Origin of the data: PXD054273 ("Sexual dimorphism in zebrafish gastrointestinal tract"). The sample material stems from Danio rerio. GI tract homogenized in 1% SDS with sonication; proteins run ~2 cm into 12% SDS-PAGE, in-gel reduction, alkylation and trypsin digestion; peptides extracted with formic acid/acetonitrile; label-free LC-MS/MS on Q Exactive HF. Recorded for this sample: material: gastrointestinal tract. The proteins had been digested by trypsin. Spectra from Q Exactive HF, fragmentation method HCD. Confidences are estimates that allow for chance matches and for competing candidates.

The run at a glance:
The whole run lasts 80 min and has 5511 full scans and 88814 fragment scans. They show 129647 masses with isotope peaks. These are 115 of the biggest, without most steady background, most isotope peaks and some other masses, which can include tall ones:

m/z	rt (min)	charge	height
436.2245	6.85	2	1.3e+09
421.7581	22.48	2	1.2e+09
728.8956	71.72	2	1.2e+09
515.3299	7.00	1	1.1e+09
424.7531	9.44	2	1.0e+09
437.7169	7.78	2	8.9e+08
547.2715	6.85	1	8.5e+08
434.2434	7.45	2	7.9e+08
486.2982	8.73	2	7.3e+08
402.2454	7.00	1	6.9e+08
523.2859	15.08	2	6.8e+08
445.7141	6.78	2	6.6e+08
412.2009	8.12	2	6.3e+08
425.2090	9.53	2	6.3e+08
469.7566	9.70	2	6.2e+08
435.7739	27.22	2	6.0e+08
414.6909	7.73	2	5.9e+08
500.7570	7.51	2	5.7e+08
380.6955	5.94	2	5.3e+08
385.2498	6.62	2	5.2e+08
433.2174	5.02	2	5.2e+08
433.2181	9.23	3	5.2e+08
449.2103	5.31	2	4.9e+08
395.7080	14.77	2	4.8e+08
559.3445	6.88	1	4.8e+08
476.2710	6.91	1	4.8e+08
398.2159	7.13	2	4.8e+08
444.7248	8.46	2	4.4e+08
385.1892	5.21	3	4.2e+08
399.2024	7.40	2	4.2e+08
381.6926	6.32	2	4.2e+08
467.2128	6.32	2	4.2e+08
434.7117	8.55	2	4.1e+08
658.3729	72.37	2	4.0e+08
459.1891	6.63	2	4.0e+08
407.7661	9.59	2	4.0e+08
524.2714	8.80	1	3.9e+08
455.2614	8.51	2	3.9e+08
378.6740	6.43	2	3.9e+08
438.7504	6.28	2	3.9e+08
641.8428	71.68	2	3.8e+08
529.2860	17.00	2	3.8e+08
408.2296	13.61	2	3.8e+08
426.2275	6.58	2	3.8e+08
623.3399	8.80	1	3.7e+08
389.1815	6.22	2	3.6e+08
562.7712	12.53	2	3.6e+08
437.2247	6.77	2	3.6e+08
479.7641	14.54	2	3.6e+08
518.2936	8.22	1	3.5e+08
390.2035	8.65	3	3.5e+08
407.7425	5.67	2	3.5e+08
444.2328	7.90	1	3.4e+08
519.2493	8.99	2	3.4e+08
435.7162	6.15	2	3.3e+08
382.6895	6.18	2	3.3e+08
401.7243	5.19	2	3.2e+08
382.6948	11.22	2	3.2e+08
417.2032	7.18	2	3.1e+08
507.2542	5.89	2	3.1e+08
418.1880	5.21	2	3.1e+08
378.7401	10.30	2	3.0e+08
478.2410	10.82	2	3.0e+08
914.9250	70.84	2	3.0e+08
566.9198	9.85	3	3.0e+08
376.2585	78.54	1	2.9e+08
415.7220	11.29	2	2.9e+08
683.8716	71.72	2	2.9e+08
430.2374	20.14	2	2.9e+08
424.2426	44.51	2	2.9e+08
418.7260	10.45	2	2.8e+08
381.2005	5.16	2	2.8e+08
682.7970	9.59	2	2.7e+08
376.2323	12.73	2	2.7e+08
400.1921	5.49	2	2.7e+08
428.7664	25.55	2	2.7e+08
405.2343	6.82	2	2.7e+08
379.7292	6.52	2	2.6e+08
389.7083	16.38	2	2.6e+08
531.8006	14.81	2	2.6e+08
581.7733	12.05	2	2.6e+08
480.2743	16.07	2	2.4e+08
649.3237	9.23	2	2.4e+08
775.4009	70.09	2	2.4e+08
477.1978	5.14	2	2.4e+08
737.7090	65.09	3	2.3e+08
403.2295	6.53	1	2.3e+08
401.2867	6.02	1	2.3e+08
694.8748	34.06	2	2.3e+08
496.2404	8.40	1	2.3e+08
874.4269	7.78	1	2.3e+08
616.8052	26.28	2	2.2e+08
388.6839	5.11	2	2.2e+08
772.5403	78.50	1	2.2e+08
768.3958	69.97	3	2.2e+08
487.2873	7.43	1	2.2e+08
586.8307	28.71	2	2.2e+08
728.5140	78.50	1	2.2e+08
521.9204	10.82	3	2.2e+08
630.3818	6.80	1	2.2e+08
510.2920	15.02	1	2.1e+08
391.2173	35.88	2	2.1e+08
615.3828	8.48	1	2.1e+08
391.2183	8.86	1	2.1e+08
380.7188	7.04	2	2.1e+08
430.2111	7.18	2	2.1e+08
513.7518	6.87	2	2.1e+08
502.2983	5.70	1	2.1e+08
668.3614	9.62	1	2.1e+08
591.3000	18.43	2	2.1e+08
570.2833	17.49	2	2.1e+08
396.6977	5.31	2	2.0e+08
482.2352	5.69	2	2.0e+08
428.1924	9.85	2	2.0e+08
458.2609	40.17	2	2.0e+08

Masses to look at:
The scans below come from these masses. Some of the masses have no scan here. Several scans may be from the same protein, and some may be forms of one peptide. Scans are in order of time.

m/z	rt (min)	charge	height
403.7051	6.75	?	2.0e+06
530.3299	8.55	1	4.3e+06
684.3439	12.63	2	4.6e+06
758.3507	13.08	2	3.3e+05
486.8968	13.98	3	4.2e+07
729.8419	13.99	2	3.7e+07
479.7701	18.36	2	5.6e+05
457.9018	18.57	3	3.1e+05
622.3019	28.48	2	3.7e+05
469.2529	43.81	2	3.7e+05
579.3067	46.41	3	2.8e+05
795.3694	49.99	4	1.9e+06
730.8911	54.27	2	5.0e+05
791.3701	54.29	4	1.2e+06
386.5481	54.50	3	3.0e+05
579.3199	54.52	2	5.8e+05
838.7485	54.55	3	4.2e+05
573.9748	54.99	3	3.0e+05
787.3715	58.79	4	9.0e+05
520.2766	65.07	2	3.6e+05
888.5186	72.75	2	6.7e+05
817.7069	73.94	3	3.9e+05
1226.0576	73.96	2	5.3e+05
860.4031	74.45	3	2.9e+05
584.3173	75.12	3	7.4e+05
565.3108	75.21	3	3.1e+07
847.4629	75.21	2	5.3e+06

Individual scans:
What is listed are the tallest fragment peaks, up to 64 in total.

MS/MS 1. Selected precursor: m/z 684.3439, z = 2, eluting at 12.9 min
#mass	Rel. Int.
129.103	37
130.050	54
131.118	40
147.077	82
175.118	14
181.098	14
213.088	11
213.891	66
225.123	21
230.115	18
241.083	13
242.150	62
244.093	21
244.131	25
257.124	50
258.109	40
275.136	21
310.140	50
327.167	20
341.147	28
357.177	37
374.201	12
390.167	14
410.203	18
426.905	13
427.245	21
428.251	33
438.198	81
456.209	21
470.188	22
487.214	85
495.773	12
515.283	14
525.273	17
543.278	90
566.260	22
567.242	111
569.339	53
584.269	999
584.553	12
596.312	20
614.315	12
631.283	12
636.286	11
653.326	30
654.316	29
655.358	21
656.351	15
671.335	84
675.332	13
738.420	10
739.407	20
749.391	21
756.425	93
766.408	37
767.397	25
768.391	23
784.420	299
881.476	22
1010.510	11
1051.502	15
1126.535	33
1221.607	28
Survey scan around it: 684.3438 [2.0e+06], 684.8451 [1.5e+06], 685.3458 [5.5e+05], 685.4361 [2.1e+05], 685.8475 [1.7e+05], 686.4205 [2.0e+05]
Fragment ions: none
Shortlist: not identified

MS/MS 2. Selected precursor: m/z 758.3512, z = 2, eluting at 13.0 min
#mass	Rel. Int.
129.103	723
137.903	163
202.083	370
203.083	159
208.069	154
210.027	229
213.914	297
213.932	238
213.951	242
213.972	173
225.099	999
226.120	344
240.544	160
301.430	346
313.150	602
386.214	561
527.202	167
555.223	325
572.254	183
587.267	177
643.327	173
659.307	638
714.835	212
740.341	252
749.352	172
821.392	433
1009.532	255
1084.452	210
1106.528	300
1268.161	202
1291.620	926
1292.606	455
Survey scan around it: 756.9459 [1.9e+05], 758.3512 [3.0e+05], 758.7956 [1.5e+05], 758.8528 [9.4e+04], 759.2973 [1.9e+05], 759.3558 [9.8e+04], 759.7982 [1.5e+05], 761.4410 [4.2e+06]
Fragment ions:
* 225.099 = b2
* 714.835 = y13²⁺
* 749.352 = precursor-H2O²⁺
* 821.392 = y8
* 1106.528 = y10
* 1291.620 = y12
Shortlist:
#1 SHGQD(+57.02)LGTAGSC(+57.02)LR: tentative

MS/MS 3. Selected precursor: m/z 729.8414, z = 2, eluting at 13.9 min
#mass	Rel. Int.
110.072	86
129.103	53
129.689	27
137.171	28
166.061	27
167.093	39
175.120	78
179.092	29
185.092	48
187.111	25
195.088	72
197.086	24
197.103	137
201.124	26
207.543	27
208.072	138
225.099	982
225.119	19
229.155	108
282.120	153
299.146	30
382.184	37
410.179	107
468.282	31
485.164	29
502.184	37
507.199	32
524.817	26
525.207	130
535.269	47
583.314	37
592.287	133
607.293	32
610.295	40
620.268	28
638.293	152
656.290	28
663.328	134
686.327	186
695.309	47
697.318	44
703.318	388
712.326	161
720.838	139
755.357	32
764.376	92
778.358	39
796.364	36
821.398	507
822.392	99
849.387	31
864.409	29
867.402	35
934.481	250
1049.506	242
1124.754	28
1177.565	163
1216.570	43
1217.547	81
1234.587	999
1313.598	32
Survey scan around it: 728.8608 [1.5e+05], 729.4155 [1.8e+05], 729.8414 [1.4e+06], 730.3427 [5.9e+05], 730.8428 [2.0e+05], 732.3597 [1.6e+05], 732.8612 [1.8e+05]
Fragment ions:
* 110.072 = immonium H
* 167.093 = internal HG-CO
* 175.120 = y1
* 195.088 = internal HG
* 197.103 = a2
* 225.099 = b2
* 282.120 = b3
* 382.184 = a4
* 410.179 = b4
* 507.199 = b5-H2O
* 525.207 = b5
* 535.269 = y4
* 592.287 = y5
* 610.295 = a6
* 638.293 = b6
* 663.328 = y6
* 686.327 = y13²⁺
* 695.309 = b7
* 720.838 = precursor-H2O²⁺
* 764.376 = y7
* 778.358 = b8-H2O
* 796.364 = b8
* 821.398 = y8
* 849.387 = b9-H2O
* 867.402 = b9
* 934.481 = y9
* 1049.506 = y10
* 1177.565 = y11
* 1216.570 = y12-H2O
* 1234.587 = y12
Shortlist:
#1 SHGQDLGTAGSC(+57.02)LR: firm

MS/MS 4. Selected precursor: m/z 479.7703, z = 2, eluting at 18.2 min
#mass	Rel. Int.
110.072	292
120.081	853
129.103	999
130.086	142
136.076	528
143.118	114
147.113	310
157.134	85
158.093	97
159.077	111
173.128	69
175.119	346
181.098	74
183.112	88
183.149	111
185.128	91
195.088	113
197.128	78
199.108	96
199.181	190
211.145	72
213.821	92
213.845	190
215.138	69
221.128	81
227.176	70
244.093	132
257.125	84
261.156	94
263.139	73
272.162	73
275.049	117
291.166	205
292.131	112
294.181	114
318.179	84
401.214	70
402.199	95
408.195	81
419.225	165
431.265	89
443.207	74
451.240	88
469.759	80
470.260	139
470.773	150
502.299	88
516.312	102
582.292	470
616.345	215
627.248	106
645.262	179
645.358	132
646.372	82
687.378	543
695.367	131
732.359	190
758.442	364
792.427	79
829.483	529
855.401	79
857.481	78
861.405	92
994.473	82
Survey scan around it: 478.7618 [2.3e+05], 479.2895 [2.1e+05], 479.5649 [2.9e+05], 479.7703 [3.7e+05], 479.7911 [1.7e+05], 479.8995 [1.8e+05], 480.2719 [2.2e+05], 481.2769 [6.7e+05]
Fragment ions:
* 129.103 = y1-H2O
* 130.086 = y1-NH3
* 147.113 = y1
* 159.077 = b2
* 261.156 = y2
* 272.162 = b3
* 318.179 = y3
* 431.265 = y4
* 502.299 = y5
* 616.345 = y6
* 687.378 = y7
* 857.481 = y9
Shortlist:
#1 TGIANALGNK: firm

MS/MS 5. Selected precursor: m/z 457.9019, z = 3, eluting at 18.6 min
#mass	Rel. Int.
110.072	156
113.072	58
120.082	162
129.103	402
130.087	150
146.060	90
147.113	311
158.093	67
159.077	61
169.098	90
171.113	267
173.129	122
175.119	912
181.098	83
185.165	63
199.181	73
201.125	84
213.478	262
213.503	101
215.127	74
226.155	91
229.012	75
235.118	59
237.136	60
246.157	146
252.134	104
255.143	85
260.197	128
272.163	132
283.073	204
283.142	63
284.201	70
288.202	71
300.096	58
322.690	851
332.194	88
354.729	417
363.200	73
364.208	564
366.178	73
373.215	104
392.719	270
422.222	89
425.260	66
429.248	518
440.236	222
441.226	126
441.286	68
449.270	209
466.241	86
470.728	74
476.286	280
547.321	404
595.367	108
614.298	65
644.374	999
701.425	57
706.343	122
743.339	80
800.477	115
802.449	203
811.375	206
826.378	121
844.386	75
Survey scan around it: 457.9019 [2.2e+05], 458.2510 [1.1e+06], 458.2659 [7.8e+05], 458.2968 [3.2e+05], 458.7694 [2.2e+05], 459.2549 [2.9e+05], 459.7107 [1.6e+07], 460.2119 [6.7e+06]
Fragment ions:
* 110.072 = immonium H
* 120.082 = immonium F
* 129.103 = y1-H2O
* 130.087 = y1-NH3
* 147.113 = y1
* 215.127 = y4²⁺
* 237.136 = b2
* 332.194 = y3
* 366.178 = b3
* 429.248 = y4
* 614.298 = b5
* 743.339 = b6
* 826.378 = b7-H2O
* 844.386 = b7
Shortlist:
#1 VHEFTETVPGQK: firm

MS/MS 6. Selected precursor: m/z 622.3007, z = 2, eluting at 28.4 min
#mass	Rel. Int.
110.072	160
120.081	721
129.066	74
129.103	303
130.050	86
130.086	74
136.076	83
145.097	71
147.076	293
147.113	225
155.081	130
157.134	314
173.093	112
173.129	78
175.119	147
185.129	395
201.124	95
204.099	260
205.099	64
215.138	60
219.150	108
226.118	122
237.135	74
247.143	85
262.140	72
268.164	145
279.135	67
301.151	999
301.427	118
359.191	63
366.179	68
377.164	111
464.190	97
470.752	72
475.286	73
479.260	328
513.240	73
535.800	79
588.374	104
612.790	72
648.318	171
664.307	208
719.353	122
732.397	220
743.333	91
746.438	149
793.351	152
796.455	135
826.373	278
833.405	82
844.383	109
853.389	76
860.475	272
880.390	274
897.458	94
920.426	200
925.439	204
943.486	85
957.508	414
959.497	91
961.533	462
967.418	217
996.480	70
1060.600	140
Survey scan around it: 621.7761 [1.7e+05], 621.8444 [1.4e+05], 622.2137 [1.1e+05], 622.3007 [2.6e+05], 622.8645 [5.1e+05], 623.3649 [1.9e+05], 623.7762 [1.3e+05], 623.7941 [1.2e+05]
Relative to scan 5, this peptide measures about 128.10 Da lighter. Recurring here: scan 5's b2, b3, b6 and b7. Shifted by that mass: that scan's y3 to 204.099 (y2 here), y4 to 301.151 (y3 here).
Fragment ions:
* 110.072 = immonium H
* 120.081 = immonium F
* 129.066 = y1-H2O
* 130.050 = y1-NH3
* 147.076 = y1
* 204.099 = y2
* 237.135 = b2
* 301.151 = y3
* 366.179 = b3
* 513.240 = b4
* 743.333 = b6
* 826.373 = b7-H2O
* 844.383 = b7
* 925.439 = b8-H2O
Shortlist:
#1 VHEFTETVPGQ: firm

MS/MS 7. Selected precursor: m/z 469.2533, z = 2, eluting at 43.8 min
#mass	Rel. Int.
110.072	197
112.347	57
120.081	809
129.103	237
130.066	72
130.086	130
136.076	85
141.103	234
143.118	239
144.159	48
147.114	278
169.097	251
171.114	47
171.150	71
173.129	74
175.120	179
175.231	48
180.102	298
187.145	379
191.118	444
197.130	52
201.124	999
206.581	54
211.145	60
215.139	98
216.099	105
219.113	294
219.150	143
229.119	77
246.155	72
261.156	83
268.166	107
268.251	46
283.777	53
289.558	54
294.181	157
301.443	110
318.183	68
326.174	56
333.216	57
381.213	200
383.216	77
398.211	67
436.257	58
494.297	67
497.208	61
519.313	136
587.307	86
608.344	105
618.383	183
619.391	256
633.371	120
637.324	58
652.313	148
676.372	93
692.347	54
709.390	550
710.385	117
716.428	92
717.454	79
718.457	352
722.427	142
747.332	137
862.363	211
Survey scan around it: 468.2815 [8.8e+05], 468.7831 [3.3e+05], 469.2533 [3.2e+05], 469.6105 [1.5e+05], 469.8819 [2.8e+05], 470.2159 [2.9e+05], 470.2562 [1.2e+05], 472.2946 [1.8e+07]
Fragment ions:
* 120.081 = immonium F
* 129.103 = y1-H2O
* 130.086 = y1-NH3
* 147.114 = y1
* 201.124 = a2
* 229.119 = b2
* 294.181 = y2
* 381.213 = y3
* 494.297 = y4
* 608.344 = y5
* 709.390 = y6
Shortlist:
#1 DITNISFK: firm

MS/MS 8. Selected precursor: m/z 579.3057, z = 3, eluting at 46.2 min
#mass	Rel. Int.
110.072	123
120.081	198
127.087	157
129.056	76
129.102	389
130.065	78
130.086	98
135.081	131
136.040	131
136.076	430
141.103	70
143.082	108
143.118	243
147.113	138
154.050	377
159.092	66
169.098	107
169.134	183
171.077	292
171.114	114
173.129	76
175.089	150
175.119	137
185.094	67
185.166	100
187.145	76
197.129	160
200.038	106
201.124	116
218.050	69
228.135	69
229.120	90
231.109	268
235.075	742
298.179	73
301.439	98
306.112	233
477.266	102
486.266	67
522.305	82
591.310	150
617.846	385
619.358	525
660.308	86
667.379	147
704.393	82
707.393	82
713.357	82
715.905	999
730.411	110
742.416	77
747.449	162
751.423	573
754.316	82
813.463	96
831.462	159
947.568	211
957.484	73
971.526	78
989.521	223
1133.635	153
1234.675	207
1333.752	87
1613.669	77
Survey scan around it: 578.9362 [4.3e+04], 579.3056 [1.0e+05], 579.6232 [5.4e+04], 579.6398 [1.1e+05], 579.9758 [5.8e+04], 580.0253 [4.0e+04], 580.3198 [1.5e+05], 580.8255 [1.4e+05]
Fragment ions:
* 120.081 = immonium F
* 141.103 = internal AP-CO
* 169.098 = internal AP
* 169.134 = internal PV-CO
* 171.077 = b2-CH4SO
* 173.129 = internal VT-CO
* 175.119 = y1
* 197.129 = internal PV
* 201.124 = internal VT
* 235.075 = b2
* 298.179 = internal PVT
* 306.112 = b3
* 522.305 = y4
* 617.846 = y11²⁺
* 619.358 = y5
* 660.308 = b7
* 667.379 = y12²⁺
* 707.393 = y13-NH3²⁺
* 715.905 = y13²⁺
* 742.416 = y14-H2O²⁺
* 747.449 = y6
* 751.423 = y14²⁺
* 947.568 = y8
* 1133.635 = y10
* 1234.675 = y11
* 1333.752 = y12
Shortlist:
#1 SM(+15.99)APVTGESIKPFISR: firm

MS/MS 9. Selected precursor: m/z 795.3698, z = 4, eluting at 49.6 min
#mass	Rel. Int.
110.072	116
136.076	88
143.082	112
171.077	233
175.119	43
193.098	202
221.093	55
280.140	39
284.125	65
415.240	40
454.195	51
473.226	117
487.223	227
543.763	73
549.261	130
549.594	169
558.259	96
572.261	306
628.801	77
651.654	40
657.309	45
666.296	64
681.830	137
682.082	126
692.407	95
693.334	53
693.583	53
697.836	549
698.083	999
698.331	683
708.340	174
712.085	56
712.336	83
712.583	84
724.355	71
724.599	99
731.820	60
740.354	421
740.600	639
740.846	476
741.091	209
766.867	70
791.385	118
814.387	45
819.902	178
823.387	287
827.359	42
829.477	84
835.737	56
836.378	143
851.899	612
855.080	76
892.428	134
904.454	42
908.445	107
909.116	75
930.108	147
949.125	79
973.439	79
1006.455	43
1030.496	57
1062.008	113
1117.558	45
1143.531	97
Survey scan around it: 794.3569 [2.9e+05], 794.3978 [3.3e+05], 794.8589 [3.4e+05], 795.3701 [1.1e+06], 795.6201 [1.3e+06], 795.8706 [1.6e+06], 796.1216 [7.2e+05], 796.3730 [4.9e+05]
Fragment ions:
* 110.072 = immonium H
* 136.076 = immonium Y
* 175.119 = y1
* 193.098 = a2
* 221.093 = b2
* 284.125 = internal P(+15.99)GP(+15.99)
* 415.240 = y7²⁺
* 454.195 = internal P(+15.99)GP(+15.99)P(+15.99)G
* 549.261 = y15³⁺
* 549.594 = y15³⁺ isotope
* 651.654 = y18³⁺
* 681.830 = y12²⁺
* 692.407 = y6
* 708.340 = y20³⁺
* 712.085 = y28⁴⁺
* 712.336 = y28⁴⁺ isotope
* 712.583 = y28⁴⁺ 2nd isotope
* 740.354 = y29⁴⁺
* 740.600 = y29⁴⁺ isotope
* 740.846 = y29⁴⁺ 2nd isotope
* 741.091 = y29⁴⁺ 3rd isotope
* 766.867 = y14²⁺
* 791.385 = y15-CH4SO²⁺
* 814.387 = y15-H2O²⁺
* 819.902 = y16-CH4SO²⁺
* 823.387 = y15²⁺
* 829.477 = y7
* 835.737 = y24³⁺
* 851.899 = y16²⁺
* 892.428 = y26³⁺
* 908.445 = y17²⁺
* 930.108 = y27³⁺
* 949.125 = y28³⁺
* 1062.008 = y20²⁺
Shortlist:
#1 GYP(+15.99)GP(+15.99)P(+15.99)GPDGIP(+15.99)GHIGP(+15.99)P(+15.99)GPSSM(+15.99)DHGFLVTR: speculative
#2 GYP(+15.99)GPP(+15.99)GP(+15.99)DGIP(+15.99)GHIGP(+15.99)P(+15.99)GPSSM(+15.99)DHGFLVTR: speculative

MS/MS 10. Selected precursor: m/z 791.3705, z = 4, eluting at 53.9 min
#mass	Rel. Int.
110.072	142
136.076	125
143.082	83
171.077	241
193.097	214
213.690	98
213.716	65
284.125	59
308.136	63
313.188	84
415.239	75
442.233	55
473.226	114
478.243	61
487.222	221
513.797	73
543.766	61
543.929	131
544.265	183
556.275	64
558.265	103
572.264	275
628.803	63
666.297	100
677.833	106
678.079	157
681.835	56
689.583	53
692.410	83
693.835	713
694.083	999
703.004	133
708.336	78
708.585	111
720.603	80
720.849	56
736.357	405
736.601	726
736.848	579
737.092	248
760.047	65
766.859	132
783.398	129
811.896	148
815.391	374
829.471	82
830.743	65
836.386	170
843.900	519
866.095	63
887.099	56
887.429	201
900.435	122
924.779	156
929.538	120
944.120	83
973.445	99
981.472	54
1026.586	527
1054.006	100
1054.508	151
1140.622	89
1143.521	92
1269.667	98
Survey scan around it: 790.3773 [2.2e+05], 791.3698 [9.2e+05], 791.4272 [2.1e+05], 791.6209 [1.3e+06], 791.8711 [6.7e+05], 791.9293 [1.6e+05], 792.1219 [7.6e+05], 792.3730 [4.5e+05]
Fragment ions:
* 110.072 = immonium H
* 136.076 = immonium Y
* 193.097 = a2
* 284.125 = internal P(+15.99)GP(+15.99)
* 308.136 = internal P(+15.99)GH
* 415.239 = y7²⁺
* 478.243 = internal P(+15.99)GHIG
* 543.929 = y15³⁺
* 544.265 = y15³⁺ isotope
* 681.835 = y12²⁺
* 692.410 = y6
* 703.004 = y20³⁺
* 766.859 = y14²⁺
* 815.391 = y15²⁺
* 829.471 = y7
* 843.900 = y16²⁺
* 887.099 = y26³⁺
* 900.435 = y17²⁺
* 924.779 = y27³⁺
* 981.472 = y29³⁺
* 1054.006 = y20²⁺
* 1054.508 = y20²⁺ isotope
Shortlist:
#1 GYP(+15.99)GP(+15.99)P(+15.99)GPDGIP(+15.99)GHIGPP(+15.99)GPSSM(+15.99)DHGFLVTR: speculative
#2 GYP(+15.99)GPP(+15.99)GP(+15.99)DGIP(+15.99)GHIGPP(+15.99)GPSSM(+15.99)DHGFLVTR: speculative

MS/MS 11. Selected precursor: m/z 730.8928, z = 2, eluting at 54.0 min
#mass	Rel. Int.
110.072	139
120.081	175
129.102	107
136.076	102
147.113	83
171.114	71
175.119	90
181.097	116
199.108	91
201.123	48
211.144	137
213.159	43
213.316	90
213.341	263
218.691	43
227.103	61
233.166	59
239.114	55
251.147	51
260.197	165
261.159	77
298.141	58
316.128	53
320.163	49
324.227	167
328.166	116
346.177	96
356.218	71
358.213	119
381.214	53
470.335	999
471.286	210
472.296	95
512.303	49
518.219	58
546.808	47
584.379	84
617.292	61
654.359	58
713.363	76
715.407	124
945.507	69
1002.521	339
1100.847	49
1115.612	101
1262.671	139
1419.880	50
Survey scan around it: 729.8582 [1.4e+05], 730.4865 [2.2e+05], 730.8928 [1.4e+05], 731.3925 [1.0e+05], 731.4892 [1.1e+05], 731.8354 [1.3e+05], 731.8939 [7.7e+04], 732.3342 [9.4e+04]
Fragment ions:
* 120.081 = immonium F
* 171.114 = a2
* 175.119 = y1
* 181.097 = b2-H2O
* 199.108 = b2
* 328.166 = b3-H2O
* 346.177 = b3
* 358.213 = y7²⁺
* 715.407 = y7
* 945.507 = y9
* 1002.521 = y10
* 1115.612 = y11
* 1262.671 = y12
Shortlist:
#1 PTFIGTEPSLGVSR: good

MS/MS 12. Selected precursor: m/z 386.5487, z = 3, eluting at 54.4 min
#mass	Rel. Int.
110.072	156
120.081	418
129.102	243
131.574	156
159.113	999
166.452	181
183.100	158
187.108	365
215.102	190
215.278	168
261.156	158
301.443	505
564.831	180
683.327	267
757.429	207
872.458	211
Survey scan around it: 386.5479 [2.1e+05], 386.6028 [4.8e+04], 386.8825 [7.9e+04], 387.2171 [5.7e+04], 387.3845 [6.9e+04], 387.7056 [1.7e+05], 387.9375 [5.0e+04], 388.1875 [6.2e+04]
Fragment ions:
* 110.072 = immonium H
* 120.081 = immonium F
* 129.102 = y1-H2O
* 159.113 = a2
* 187.108 = b2
* 215.102 = internal VD
* 261.156 = y2
* 757.429 = y6
* 872.458 = y7
Shortlist:
#1 SVVDFLVHNK: good

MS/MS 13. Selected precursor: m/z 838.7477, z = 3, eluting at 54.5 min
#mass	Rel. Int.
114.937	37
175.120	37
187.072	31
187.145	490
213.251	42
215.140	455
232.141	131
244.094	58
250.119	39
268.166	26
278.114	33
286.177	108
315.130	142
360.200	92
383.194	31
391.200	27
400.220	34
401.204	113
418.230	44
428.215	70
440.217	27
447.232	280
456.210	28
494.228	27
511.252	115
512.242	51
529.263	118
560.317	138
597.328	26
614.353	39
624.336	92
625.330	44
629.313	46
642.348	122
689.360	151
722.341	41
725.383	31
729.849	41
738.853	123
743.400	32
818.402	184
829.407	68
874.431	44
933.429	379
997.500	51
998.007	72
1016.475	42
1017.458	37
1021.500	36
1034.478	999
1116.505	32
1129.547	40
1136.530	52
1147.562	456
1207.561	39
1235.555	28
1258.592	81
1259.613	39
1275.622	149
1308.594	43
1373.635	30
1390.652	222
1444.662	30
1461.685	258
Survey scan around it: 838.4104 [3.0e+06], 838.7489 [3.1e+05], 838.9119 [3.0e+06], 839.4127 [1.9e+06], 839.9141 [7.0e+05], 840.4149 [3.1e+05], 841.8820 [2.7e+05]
Fragment ions: none
Shortlist: unknown
Some peaks fit a peptide that may have been co-isolated: TLADQLTDEELSQGR [z=2] - y1 175.120, b2 215.140, y2 232.141, b3 286.177, y3 360.200, b4 401.204, y4 447.232, b5 529.263, y5 560.317, b6 642.348, y6 689.360, y7 818.402, y8 933.429, y9 1034.478, b10 1116.505, y10 1147.562, y11 1275.622, y12 1390.652, y13 1461.685

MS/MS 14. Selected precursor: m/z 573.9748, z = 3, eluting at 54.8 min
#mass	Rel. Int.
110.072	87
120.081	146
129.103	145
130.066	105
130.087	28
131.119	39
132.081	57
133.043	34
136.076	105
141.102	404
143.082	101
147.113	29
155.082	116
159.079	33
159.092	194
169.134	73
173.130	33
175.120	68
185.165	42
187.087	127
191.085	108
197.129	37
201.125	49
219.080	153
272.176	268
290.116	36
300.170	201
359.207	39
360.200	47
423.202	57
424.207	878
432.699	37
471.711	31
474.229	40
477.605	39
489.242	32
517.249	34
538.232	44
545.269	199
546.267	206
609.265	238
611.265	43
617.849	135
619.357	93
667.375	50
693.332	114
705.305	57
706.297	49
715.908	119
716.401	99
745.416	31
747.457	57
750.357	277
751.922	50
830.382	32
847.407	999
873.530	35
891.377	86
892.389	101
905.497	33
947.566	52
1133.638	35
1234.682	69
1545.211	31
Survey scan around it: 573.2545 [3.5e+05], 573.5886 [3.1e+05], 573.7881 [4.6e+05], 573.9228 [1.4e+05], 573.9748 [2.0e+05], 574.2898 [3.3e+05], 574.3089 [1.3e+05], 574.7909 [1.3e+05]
Relative to scan 8, this peptide measures about 15.99 Da lighter. Recurring here: scan 8's y5, y6, y8, y10, y11, y11²⁺, y12²⁺ and y13²⁺. Moved by the same mass: that scan's b2 to 219.080, b3 to 290.116.
Fragment ions:
* 120.081 = immonium F
* 175.120 = y1
* 191.085 = a2
* 219.080 = b2
* 290.116 = b3
* 477.605 = y13³⁺
* 617.849 = y11²⁺
* 619.357 = y5
* 667.375 = y12²⁺
* 715.908 = y13²⁺
* 747.457 = y6
* 947.566 = y8
* 1133.638 = y10
* 1234.682 = y11
Shortlist:
#1 SMAPVTGESIKPFISR: firm

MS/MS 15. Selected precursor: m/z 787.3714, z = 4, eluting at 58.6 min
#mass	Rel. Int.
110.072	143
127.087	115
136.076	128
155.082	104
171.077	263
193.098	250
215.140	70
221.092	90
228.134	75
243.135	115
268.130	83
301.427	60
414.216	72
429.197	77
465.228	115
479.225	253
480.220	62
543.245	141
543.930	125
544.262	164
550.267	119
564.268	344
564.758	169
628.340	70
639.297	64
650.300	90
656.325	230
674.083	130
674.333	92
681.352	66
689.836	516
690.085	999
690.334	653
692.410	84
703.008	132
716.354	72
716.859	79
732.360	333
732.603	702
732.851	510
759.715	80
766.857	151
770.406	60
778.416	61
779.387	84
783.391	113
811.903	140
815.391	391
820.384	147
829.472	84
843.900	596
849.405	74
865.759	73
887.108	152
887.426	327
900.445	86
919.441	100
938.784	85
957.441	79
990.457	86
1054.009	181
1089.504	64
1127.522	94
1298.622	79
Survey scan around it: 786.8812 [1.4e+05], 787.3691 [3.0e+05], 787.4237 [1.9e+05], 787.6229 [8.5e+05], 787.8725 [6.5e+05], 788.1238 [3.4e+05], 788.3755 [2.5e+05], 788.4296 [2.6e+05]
Fragment ions:
* 110.072 = immonium H
* 136.076 = immonium Y
* 193.098 = a2
* 221.092 = b2
* 268.130 = internal P(+15.99)GP
* 543.930 = y15³⁺
* 544.262 = y15³⁺ isotope
* 692.410 = y6
* 703.008 = y20³⁺
* 759.715 = y22³⁺
* 766.857 = y14²⁺
* 783.391 = y15-CH4SO²⁺
* 811.903 = y16-CH4SO²⁺
* 815.391 = y15²⁺
* 829.472 = y7
* 843.900 = y16²⁺
* 849.405 = y25³⁺
* 900.445 = y17²⁺
* 919.441 = y27³⁺
* 1054.009 = y20²⁺
Shortlist:
#1 GYP(+15.99)GPP(+15.99)GPDGIP(+15.99)GHIGPP(+15.99)GPSSM(+15.99)DHGFLVTR: speculative
#2 GYP(+15.99)GPP(+15.99)GPDGIP(+15.99)GHIGPPGP(+15.99)SSM(+15.99)DHGFLVTR: speculative

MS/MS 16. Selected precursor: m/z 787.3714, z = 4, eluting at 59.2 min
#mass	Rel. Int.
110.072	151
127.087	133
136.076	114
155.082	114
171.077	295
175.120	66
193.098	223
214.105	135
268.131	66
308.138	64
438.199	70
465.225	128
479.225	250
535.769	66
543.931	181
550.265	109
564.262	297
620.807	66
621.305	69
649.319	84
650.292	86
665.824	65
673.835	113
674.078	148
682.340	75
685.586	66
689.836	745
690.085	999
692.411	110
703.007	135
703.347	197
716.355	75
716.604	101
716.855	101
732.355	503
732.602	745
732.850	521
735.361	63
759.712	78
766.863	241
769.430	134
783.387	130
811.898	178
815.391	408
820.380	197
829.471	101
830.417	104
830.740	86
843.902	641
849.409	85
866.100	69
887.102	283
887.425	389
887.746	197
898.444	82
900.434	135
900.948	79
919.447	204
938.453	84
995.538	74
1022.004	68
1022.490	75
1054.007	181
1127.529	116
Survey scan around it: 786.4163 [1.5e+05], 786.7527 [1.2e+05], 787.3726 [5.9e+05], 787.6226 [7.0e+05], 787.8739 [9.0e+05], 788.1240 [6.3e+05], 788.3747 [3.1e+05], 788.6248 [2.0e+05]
Fragment ions:
* 110.072 = immonium H
* 136.076 = immonium Y
* 175.120 = y1
* 193.098 = a2
* 268.131 = internal P(+15.99)GP
* 308.138 = internal P(+15.99)GH
* 438.199 = internal P(+15.99)GPP(+15.99)G
* 543.931 = y15³⁺
* 692.411 = y6
* 703.007 = y20³⁺
* 703.347 = y20³⁺ isotope
* 732.355 = y29⁴⁺
* 732.602 = y29⁴⁺ isotope
* 732.850 = y29⁴⁺ 2nd isotope
* 759.712 = y22³⁺
* 766.863 = y14²⁺
* 783.387 = y15-CH4SO²⁺
* 811.898 = y16-CH4SO²⁺
* 815.391 = y15²⁺
* 829.471 = y7
* 843.902 = y16²⁺
* 849.409 = y25³⁺
* 887.102 = y26³⁺
* 919.447 = y27³⁺
* 938.453 = y28³⁺
* 1022.004 = y20-CH4SO²⁺
* 1054.007 = y20²⁺
Shortlist:
#1 GYP(+15.99)GPP(+15.99)GPDGIP(+15.99)GHIGPP(+15.99)GPSSM(+15.99)DHGFLVTR: speculative
#2 GYP(+15.99)GPP(+15.99)GPDGIP(+15.99)GHIGPPGP(+15.99)SSM(+15.99)DHGFLVTR: speculative

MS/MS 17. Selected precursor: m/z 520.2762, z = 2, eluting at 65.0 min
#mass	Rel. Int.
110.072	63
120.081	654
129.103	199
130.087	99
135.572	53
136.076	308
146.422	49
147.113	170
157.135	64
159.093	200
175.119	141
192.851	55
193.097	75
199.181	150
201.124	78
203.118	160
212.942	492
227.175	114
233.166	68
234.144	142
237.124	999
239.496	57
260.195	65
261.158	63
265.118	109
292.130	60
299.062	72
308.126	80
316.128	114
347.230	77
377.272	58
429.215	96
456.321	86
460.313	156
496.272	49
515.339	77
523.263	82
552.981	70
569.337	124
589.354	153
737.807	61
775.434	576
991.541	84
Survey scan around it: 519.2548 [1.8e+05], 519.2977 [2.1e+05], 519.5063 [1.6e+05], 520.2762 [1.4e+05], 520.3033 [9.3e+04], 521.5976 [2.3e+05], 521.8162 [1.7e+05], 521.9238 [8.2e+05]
Fragment ions:
* 129.103 = y1-H2O
* 130.087 = y1-NH3
* 136.076 = immonium Y
* 147.113 = y1
* 159.093 = immonium W
* 199.181 = internal LL-CO
* 201.124 = internal LS
* 227.175 = internal LL
* 234.144 = y2
* 237.124 = a2
* 265.118 = b2
* 316.128 = internal WE
* 347.230 = y3
* 429.215 = internal WEL
* 460.313 = y4
* 589.354 = y5
* 775.434 = y6
Shortlist:
#1 TYWELLSK: firm

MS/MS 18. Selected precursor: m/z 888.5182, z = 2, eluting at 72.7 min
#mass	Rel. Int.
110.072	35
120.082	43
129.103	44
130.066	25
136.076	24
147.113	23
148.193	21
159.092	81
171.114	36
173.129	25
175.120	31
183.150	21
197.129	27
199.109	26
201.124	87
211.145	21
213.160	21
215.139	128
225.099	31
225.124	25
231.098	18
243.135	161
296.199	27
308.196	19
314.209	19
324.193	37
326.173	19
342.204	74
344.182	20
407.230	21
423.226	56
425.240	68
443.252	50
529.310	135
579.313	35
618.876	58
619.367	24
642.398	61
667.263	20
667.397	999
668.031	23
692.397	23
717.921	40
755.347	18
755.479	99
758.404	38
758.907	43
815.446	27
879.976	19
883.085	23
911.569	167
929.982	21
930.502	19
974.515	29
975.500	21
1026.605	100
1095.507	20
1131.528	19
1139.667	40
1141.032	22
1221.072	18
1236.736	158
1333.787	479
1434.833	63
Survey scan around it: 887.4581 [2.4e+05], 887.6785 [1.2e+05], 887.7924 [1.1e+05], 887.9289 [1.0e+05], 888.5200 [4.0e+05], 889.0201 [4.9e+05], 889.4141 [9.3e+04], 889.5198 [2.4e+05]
Fragment ions:
* 171.114 = internal TP-CO
* 173.129 = internal VT-CO
* 175.120 = y1
* 183.150 = internal PL-CO
* 199.109 = internal TP
* 201.124 = internal VT
* 211.145 = internal PL
* 213.160 = internal LV
* 215.139 = a2
* 225.124 = b2-H2O
* 243.135 = b2
* 308.196 = internal PPL
* 314.209 = a3
* 324.193 = b3-H2O
* 326.173 = internal PLD
* 342.204 = b3
* 423.226 = internal PPLD
* 425.240 = b4-H2O
* 443.252 = b4
* 529.310 = y5
* 579.313 = internal PPLDGV
* 618.876 = y12²⁺
* 642.398 = y6
* 667.397 = y13²⁺
* 717.921 = y14²⁺
* 755.479 = y7
* 911.569 = y9
* 1026.605 = y10
* 1236.736 = y12
* 1333.787 = y13
* 1434.833 = y14
Shortlist:
#1 ELVTPPLDGVILPGVTR: firm

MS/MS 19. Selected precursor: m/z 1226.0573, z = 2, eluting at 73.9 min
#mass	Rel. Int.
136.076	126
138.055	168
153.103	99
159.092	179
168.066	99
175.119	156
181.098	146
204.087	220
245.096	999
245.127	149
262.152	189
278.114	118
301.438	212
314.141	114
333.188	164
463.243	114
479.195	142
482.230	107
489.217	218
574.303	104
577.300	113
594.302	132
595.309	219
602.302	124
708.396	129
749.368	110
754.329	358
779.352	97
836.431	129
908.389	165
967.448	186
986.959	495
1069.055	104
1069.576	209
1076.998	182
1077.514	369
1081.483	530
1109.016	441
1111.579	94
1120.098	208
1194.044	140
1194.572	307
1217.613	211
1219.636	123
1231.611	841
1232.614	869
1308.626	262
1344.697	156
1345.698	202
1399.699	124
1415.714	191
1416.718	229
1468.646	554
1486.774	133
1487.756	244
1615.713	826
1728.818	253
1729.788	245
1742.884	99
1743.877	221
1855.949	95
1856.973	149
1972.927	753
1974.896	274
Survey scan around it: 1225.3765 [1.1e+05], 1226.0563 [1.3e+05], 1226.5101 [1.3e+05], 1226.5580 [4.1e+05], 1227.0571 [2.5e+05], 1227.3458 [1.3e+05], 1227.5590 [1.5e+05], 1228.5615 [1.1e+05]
Fragment ions:
* 175.119 = y1
* 245.127 = y2-NH3
* 262.152 = y2
* 333.188 = y3
* 479.195 = b4
* 489.217 = internal PM(+15.99)PF
* 594.302 = y5
* 602.302 = internal PM(+15.99)PFL
* 749.368 = internal PM(+15.99)PFLF
* 754.329 = y6
* 779.352 = internal PFLFC(+57.02)N
* 967.448 = y8
* 986.959 = y16²⁺
* 1081.483 = y9
* 1109.016 = y18²⁺
* 1194.572 = y10
* 1308.626 = y11
* 1468.646 = y12
* 1615.713 = y13
* 1728.818 = y14
* 1972.927 = y16
Shortlist:
#1 FSPM(+15.99)PFLFC(+57.02)NINNVC(+57.02)NFASR: firm

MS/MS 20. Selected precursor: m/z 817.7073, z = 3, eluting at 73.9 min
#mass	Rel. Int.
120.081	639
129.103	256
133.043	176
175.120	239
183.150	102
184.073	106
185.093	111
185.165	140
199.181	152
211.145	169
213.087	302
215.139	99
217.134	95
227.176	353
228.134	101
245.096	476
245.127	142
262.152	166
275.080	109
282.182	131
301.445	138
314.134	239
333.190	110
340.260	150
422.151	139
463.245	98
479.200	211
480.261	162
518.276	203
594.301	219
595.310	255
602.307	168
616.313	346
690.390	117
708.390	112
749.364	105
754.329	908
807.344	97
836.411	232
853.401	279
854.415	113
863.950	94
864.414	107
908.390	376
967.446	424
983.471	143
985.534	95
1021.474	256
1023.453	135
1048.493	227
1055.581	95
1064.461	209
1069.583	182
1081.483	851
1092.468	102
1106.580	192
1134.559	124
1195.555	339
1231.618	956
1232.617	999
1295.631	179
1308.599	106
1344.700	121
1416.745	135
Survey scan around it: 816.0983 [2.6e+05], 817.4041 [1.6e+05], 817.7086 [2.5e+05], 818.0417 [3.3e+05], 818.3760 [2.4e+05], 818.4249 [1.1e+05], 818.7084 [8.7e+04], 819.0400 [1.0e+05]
The same neutral mass as scan 19, in a different charge state and at about the same time. Shared peaks include that scan's y1, y2, y3, y5, y6, y8, y9 and y11.
Fragment ions:
* 120.081 = immonium F
* 133.043 = immonium C(cam)
* 175.120 = y1
* 245.127 = y2-NH3
* 262.152 = y2
* 333.190 = y3
* 422.151 = internal FC(+57.02)N
* 479.200 = b4
* 480.261 = y4
* 594.301 = y5
* 602.307 = internal PM(+15.99)PFL
* 754.329 = y6
* 836.411 = b7
* 853.401 = y7
* 967.446 = y8
* 983.471 = b8
* 1064.461 = y9-NH3
* 1081.483 = y9
* 1308.599 = y11
Shortlist:
#1 FSPM(+15.99)PFLFC(+57.02)NINNVC(+57.02)NFASR: firm

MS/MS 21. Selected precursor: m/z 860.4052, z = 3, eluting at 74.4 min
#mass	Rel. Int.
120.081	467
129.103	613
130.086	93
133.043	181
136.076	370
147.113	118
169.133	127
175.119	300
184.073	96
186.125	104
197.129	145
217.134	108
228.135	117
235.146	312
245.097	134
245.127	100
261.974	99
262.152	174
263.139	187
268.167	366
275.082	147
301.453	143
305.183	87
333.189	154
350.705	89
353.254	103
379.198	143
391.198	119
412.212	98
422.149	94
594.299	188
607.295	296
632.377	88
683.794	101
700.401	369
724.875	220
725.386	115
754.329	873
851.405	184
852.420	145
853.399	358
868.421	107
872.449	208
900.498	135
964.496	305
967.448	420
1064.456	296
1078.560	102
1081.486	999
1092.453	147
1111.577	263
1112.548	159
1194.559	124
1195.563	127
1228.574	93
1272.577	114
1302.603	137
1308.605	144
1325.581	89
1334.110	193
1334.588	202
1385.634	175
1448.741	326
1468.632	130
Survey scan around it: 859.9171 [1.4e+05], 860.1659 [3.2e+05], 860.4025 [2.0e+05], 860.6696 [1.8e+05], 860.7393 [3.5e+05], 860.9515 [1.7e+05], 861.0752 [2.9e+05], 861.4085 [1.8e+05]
Compared with scan 20, this peptide measures about 128.09 Da heavier. Shared peaks include scan 20's y2, y3, y5, y6, y7, y8, y9 and y11. Moved by the same mass: scan 20's b4 to 607.295 (b5 here), b7 to 964.496 (b8 here), b8 to 1111.577 (b9 here).
Fragment ions:
* 120.081 = immonium F
* 133.043 = immonium C(cam)
* 175.119 = y1
* 228.135 = internal NI
* 245.097 = internal PM(+15.99)
* 245.127 = y2-NH3
* 262.152 = y2
* 275.082 = internal C(+57.02)N
* 333.189 = y3
* 422.149 = internal FC(+57.02)N
* 594.299 = y5
* 607.295 = b5
* 754.329 = y6
* 851.405 = b7
* 853.399 = y7
* 900.498 = b8-CH4SO
* 964.496 = b8
* 967.448 = y8
* 1064.456 = y9-NH3
* 1081.486 = y9
* 1111.577 = b9
* 1194.559 = y10
* 1195.563 = y10 isotope
* 1308.605 = y11
* 1385.634 = b11
* 1468.632 = y12
Shortlist:
#1 KFSPM(+15.99)PFLFC(+57.02)NINNVC(+57.02)NFASR: firm

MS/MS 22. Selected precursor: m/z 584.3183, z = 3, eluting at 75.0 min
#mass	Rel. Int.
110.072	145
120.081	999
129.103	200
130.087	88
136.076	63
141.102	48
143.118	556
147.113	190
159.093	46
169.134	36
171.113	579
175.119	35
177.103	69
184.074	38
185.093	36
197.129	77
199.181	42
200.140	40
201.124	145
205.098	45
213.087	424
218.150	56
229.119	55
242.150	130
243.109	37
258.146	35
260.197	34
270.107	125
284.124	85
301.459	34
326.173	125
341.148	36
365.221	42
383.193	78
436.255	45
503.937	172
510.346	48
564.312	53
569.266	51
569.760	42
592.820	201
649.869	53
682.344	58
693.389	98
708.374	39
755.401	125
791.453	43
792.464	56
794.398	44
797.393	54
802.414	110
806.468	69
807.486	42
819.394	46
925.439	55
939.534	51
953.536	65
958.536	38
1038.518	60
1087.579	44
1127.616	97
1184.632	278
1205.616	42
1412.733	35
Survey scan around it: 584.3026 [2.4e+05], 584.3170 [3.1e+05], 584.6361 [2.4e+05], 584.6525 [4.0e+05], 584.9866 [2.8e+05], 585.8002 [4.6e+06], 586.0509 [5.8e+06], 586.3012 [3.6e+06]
Fragment ions:
* 110.072 = immonium H
* 129.103 = y1-H2O
* 130.087 = y1-NH3
* 136.076 = immonium Y
* 143.118 = a2
* 147.113 = y1
* 171.113 = b2
* 242.150 = b3
* 260.197 = y2
* 284.124 = internal APD
* 326.173 = internal PDL
* 503.937 = y12³⁺
* 510.346 = y4
* 592.820 = y9²⁺
* 755.401 = y12²⁺
* 958.536 = y7
* 1087.579 = y8
* 1184.632 = y9
* 1412.733 = y11
Shortlist:
#1 GLAPDLPED(+57.02)LYHLIK: tentative
#2 GLAPDLPEDLYH(+57.02)LIK: speculative

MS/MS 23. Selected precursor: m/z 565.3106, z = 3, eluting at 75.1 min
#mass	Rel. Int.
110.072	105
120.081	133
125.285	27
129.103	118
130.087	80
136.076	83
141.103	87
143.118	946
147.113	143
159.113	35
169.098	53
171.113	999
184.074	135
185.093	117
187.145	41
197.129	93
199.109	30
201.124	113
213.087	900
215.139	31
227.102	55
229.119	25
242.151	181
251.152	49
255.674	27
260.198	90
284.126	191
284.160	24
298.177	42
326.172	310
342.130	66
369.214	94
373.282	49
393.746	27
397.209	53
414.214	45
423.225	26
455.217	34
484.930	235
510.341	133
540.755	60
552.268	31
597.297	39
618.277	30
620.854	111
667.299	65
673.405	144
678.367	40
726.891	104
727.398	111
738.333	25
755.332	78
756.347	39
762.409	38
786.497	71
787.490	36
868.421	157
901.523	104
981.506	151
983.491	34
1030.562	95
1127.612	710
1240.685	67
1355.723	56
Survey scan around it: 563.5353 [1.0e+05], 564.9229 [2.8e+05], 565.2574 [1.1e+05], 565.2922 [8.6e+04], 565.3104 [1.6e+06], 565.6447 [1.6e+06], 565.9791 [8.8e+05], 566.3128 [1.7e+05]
Fragment ions:
* 110.072 = immonium H
* 129.103 = y1-H2O
* 130.087 = y1-NH3
* 136.076 = immonium Y
* 141.103 = internal AP-CO
* 143.118 = a2
* 147.113 = y1
* 169.098 = internal AP
* 171.113 = b2
* 185.093 = internal PD-CO
* 187.145 = y3²⁺
* 199.109 = internal PE-CO
* 201.124 = internal DL-CO
* 213.087 = internal PD
* 227.102 = internal PE
* 229.119 = internal DL
* 242.151 = b3
* 251.152 = internal HL
* 255.674 = y4²⁺
* 260.198 = y2
* 284.126 = internal APD
* 326.172 = internal PDL
* 342.130 = internal PED
* 373.282 = y3
* 393.746 = y6²⁺
* 397.209 = internal LAPD
* 414.214 = internal LYH
* 423.225 = internal PDLP
* 455.217 = internal DLPE
* 484.930 = y12³⁺
* 510.341 = y4
* 552.268 = internal PDLPE
* 618.277 = internal PEDLY
* 620.854 = y10²⁺
* 667.299 = internal PDLPED
* 673.405 = y5
* 678.367 = y11²⁺
* 726.891 = y12²⁺
* 727.398 = y12²⁺ isotope
* 762.409 = y13²⁺
* 901.523 = y7
* 1030.562 = y8
* 1127.612 = y9
* 1240.685 = y10
* 1355.723 = y11
Shortlist:
#1 GLAPDLPEDLYHLIK: firm

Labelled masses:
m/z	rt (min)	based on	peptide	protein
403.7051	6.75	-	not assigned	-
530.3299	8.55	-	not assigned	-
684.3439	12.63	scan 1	not assigned	-
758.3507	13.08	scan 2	SHGQD(+57.02)LGTAGSC(+57.02)LR (only a guess)	col4a1, if the peptide is right
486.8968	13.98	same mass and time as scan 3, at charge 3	SHGQDLGTAGSC(+57.02)LR	col4a1
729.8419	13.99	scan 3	SHGQDLGTAGSC(+57.02)LR	col4a1
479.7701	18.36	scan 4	TGIANALGNK	inpp5d
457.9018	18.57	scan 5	VHEFTETVPGQK	eif2b3
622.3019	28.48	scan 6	VHEFTETVPGQ	eif2b3
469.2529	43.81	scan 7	DITNISFK	inpp5d
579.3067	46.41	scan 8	SM(+15.99)APVTGESIKPFISR	col4a1
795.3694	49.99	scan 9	GYP(+15.99)GP(+15.99)P(+15.99)GPDGIP(+15.99)GHIGP(+15.99)P(+15.99)GPSSM(+15.99)DHGFLVTR (only a guess)	col4a1, if the peptide is right
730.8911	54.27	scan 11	PTFIGTEPSLGVSR	bcat2
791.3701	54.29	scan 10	GYP(+15.99)GP(+15.99)P(+15.99)GPDGIP(+15.99)GHIGPP(+15.99)GPSSM(+15.99)DHGFLVTR (only a guess)	col4a1, if the peptide is right
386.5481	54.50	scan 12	SVVDFLVHNK	eif2b3
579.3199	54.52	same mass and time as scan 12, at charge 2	SVVDFLVHNK	eif2b3
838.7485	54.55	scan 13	not assigned	-
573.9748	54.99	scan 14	SMAPVTGESIKPFISR	col4a1
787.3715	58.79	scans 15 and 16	GYP(+15.99)GPP(+15.99)GPDGIP(+15.99)GHIGPP(+15.99)GPSSM(+15.99)DHGFLVTR (only a guess)	col4a1, if the peptide is right
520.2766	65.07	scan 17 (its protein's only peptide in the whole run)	TYWELLSK	tcnbb (rests on one peptide)
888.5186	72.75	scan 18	ELVTPPLDGVILPGVTR	bcat2
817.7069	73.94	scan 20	FSPM(+15.99)PFLFC(+57.02)NINNVC(+57.02)NFASR	col4a1
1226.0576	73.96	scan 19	FSPM(+15.99)PFLFC(+57.02)NINNVC(+57.02)NFASR	col4a1
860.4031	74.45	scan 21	KFSPM(+15.99)PFLFC(+57.02)NINNVC(+57.02)NFASR	col4a1
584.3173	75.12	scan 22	GLAPDLPED(+57.02)LYHLIK (uncertain)	rps13, if the peptide is right
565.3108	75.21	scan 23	GLAPDLPEDLYHLIK	rps13
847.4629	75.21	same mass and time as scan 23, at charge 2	GLAPDLPEDLYHLIK	rps13

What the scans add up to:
- Scans 3, 8, 14, 19, 20 and 21: 4 peptides of Collagen alpha-1(IV) chain (col4a1, A0A8N7UT91). These scans cover residues 1453-1487 and 1503-1518 of its 1640 residues. Scans 2, 9, 10, 15 and 16 may belong here too.
- Scans 4 and 7: 2 peptides of phosphatidylinositol-3,4,5-trisphosphate 5-phosphatase (inpp5d, A0A8M9Q0J1). These scans cover residues 468-475 and 509-518 of its 1108 residues.
- Scans 5, 6 and 12: 3 peptides of Translation initiation factor eIF2B subunit gamma (eif2b3, Q7ZTY5). These scans cover residues 139-150 and 214-223 of its 453 residues.
- Scans 11 and 18: 2 peptides of Branched-chain-amino-acid aminotransferase, mitochondrial isoform X1 (bcat2, A0AC58ILX1). These scans cover residues 265-278 and 376-392 of its 487 residues.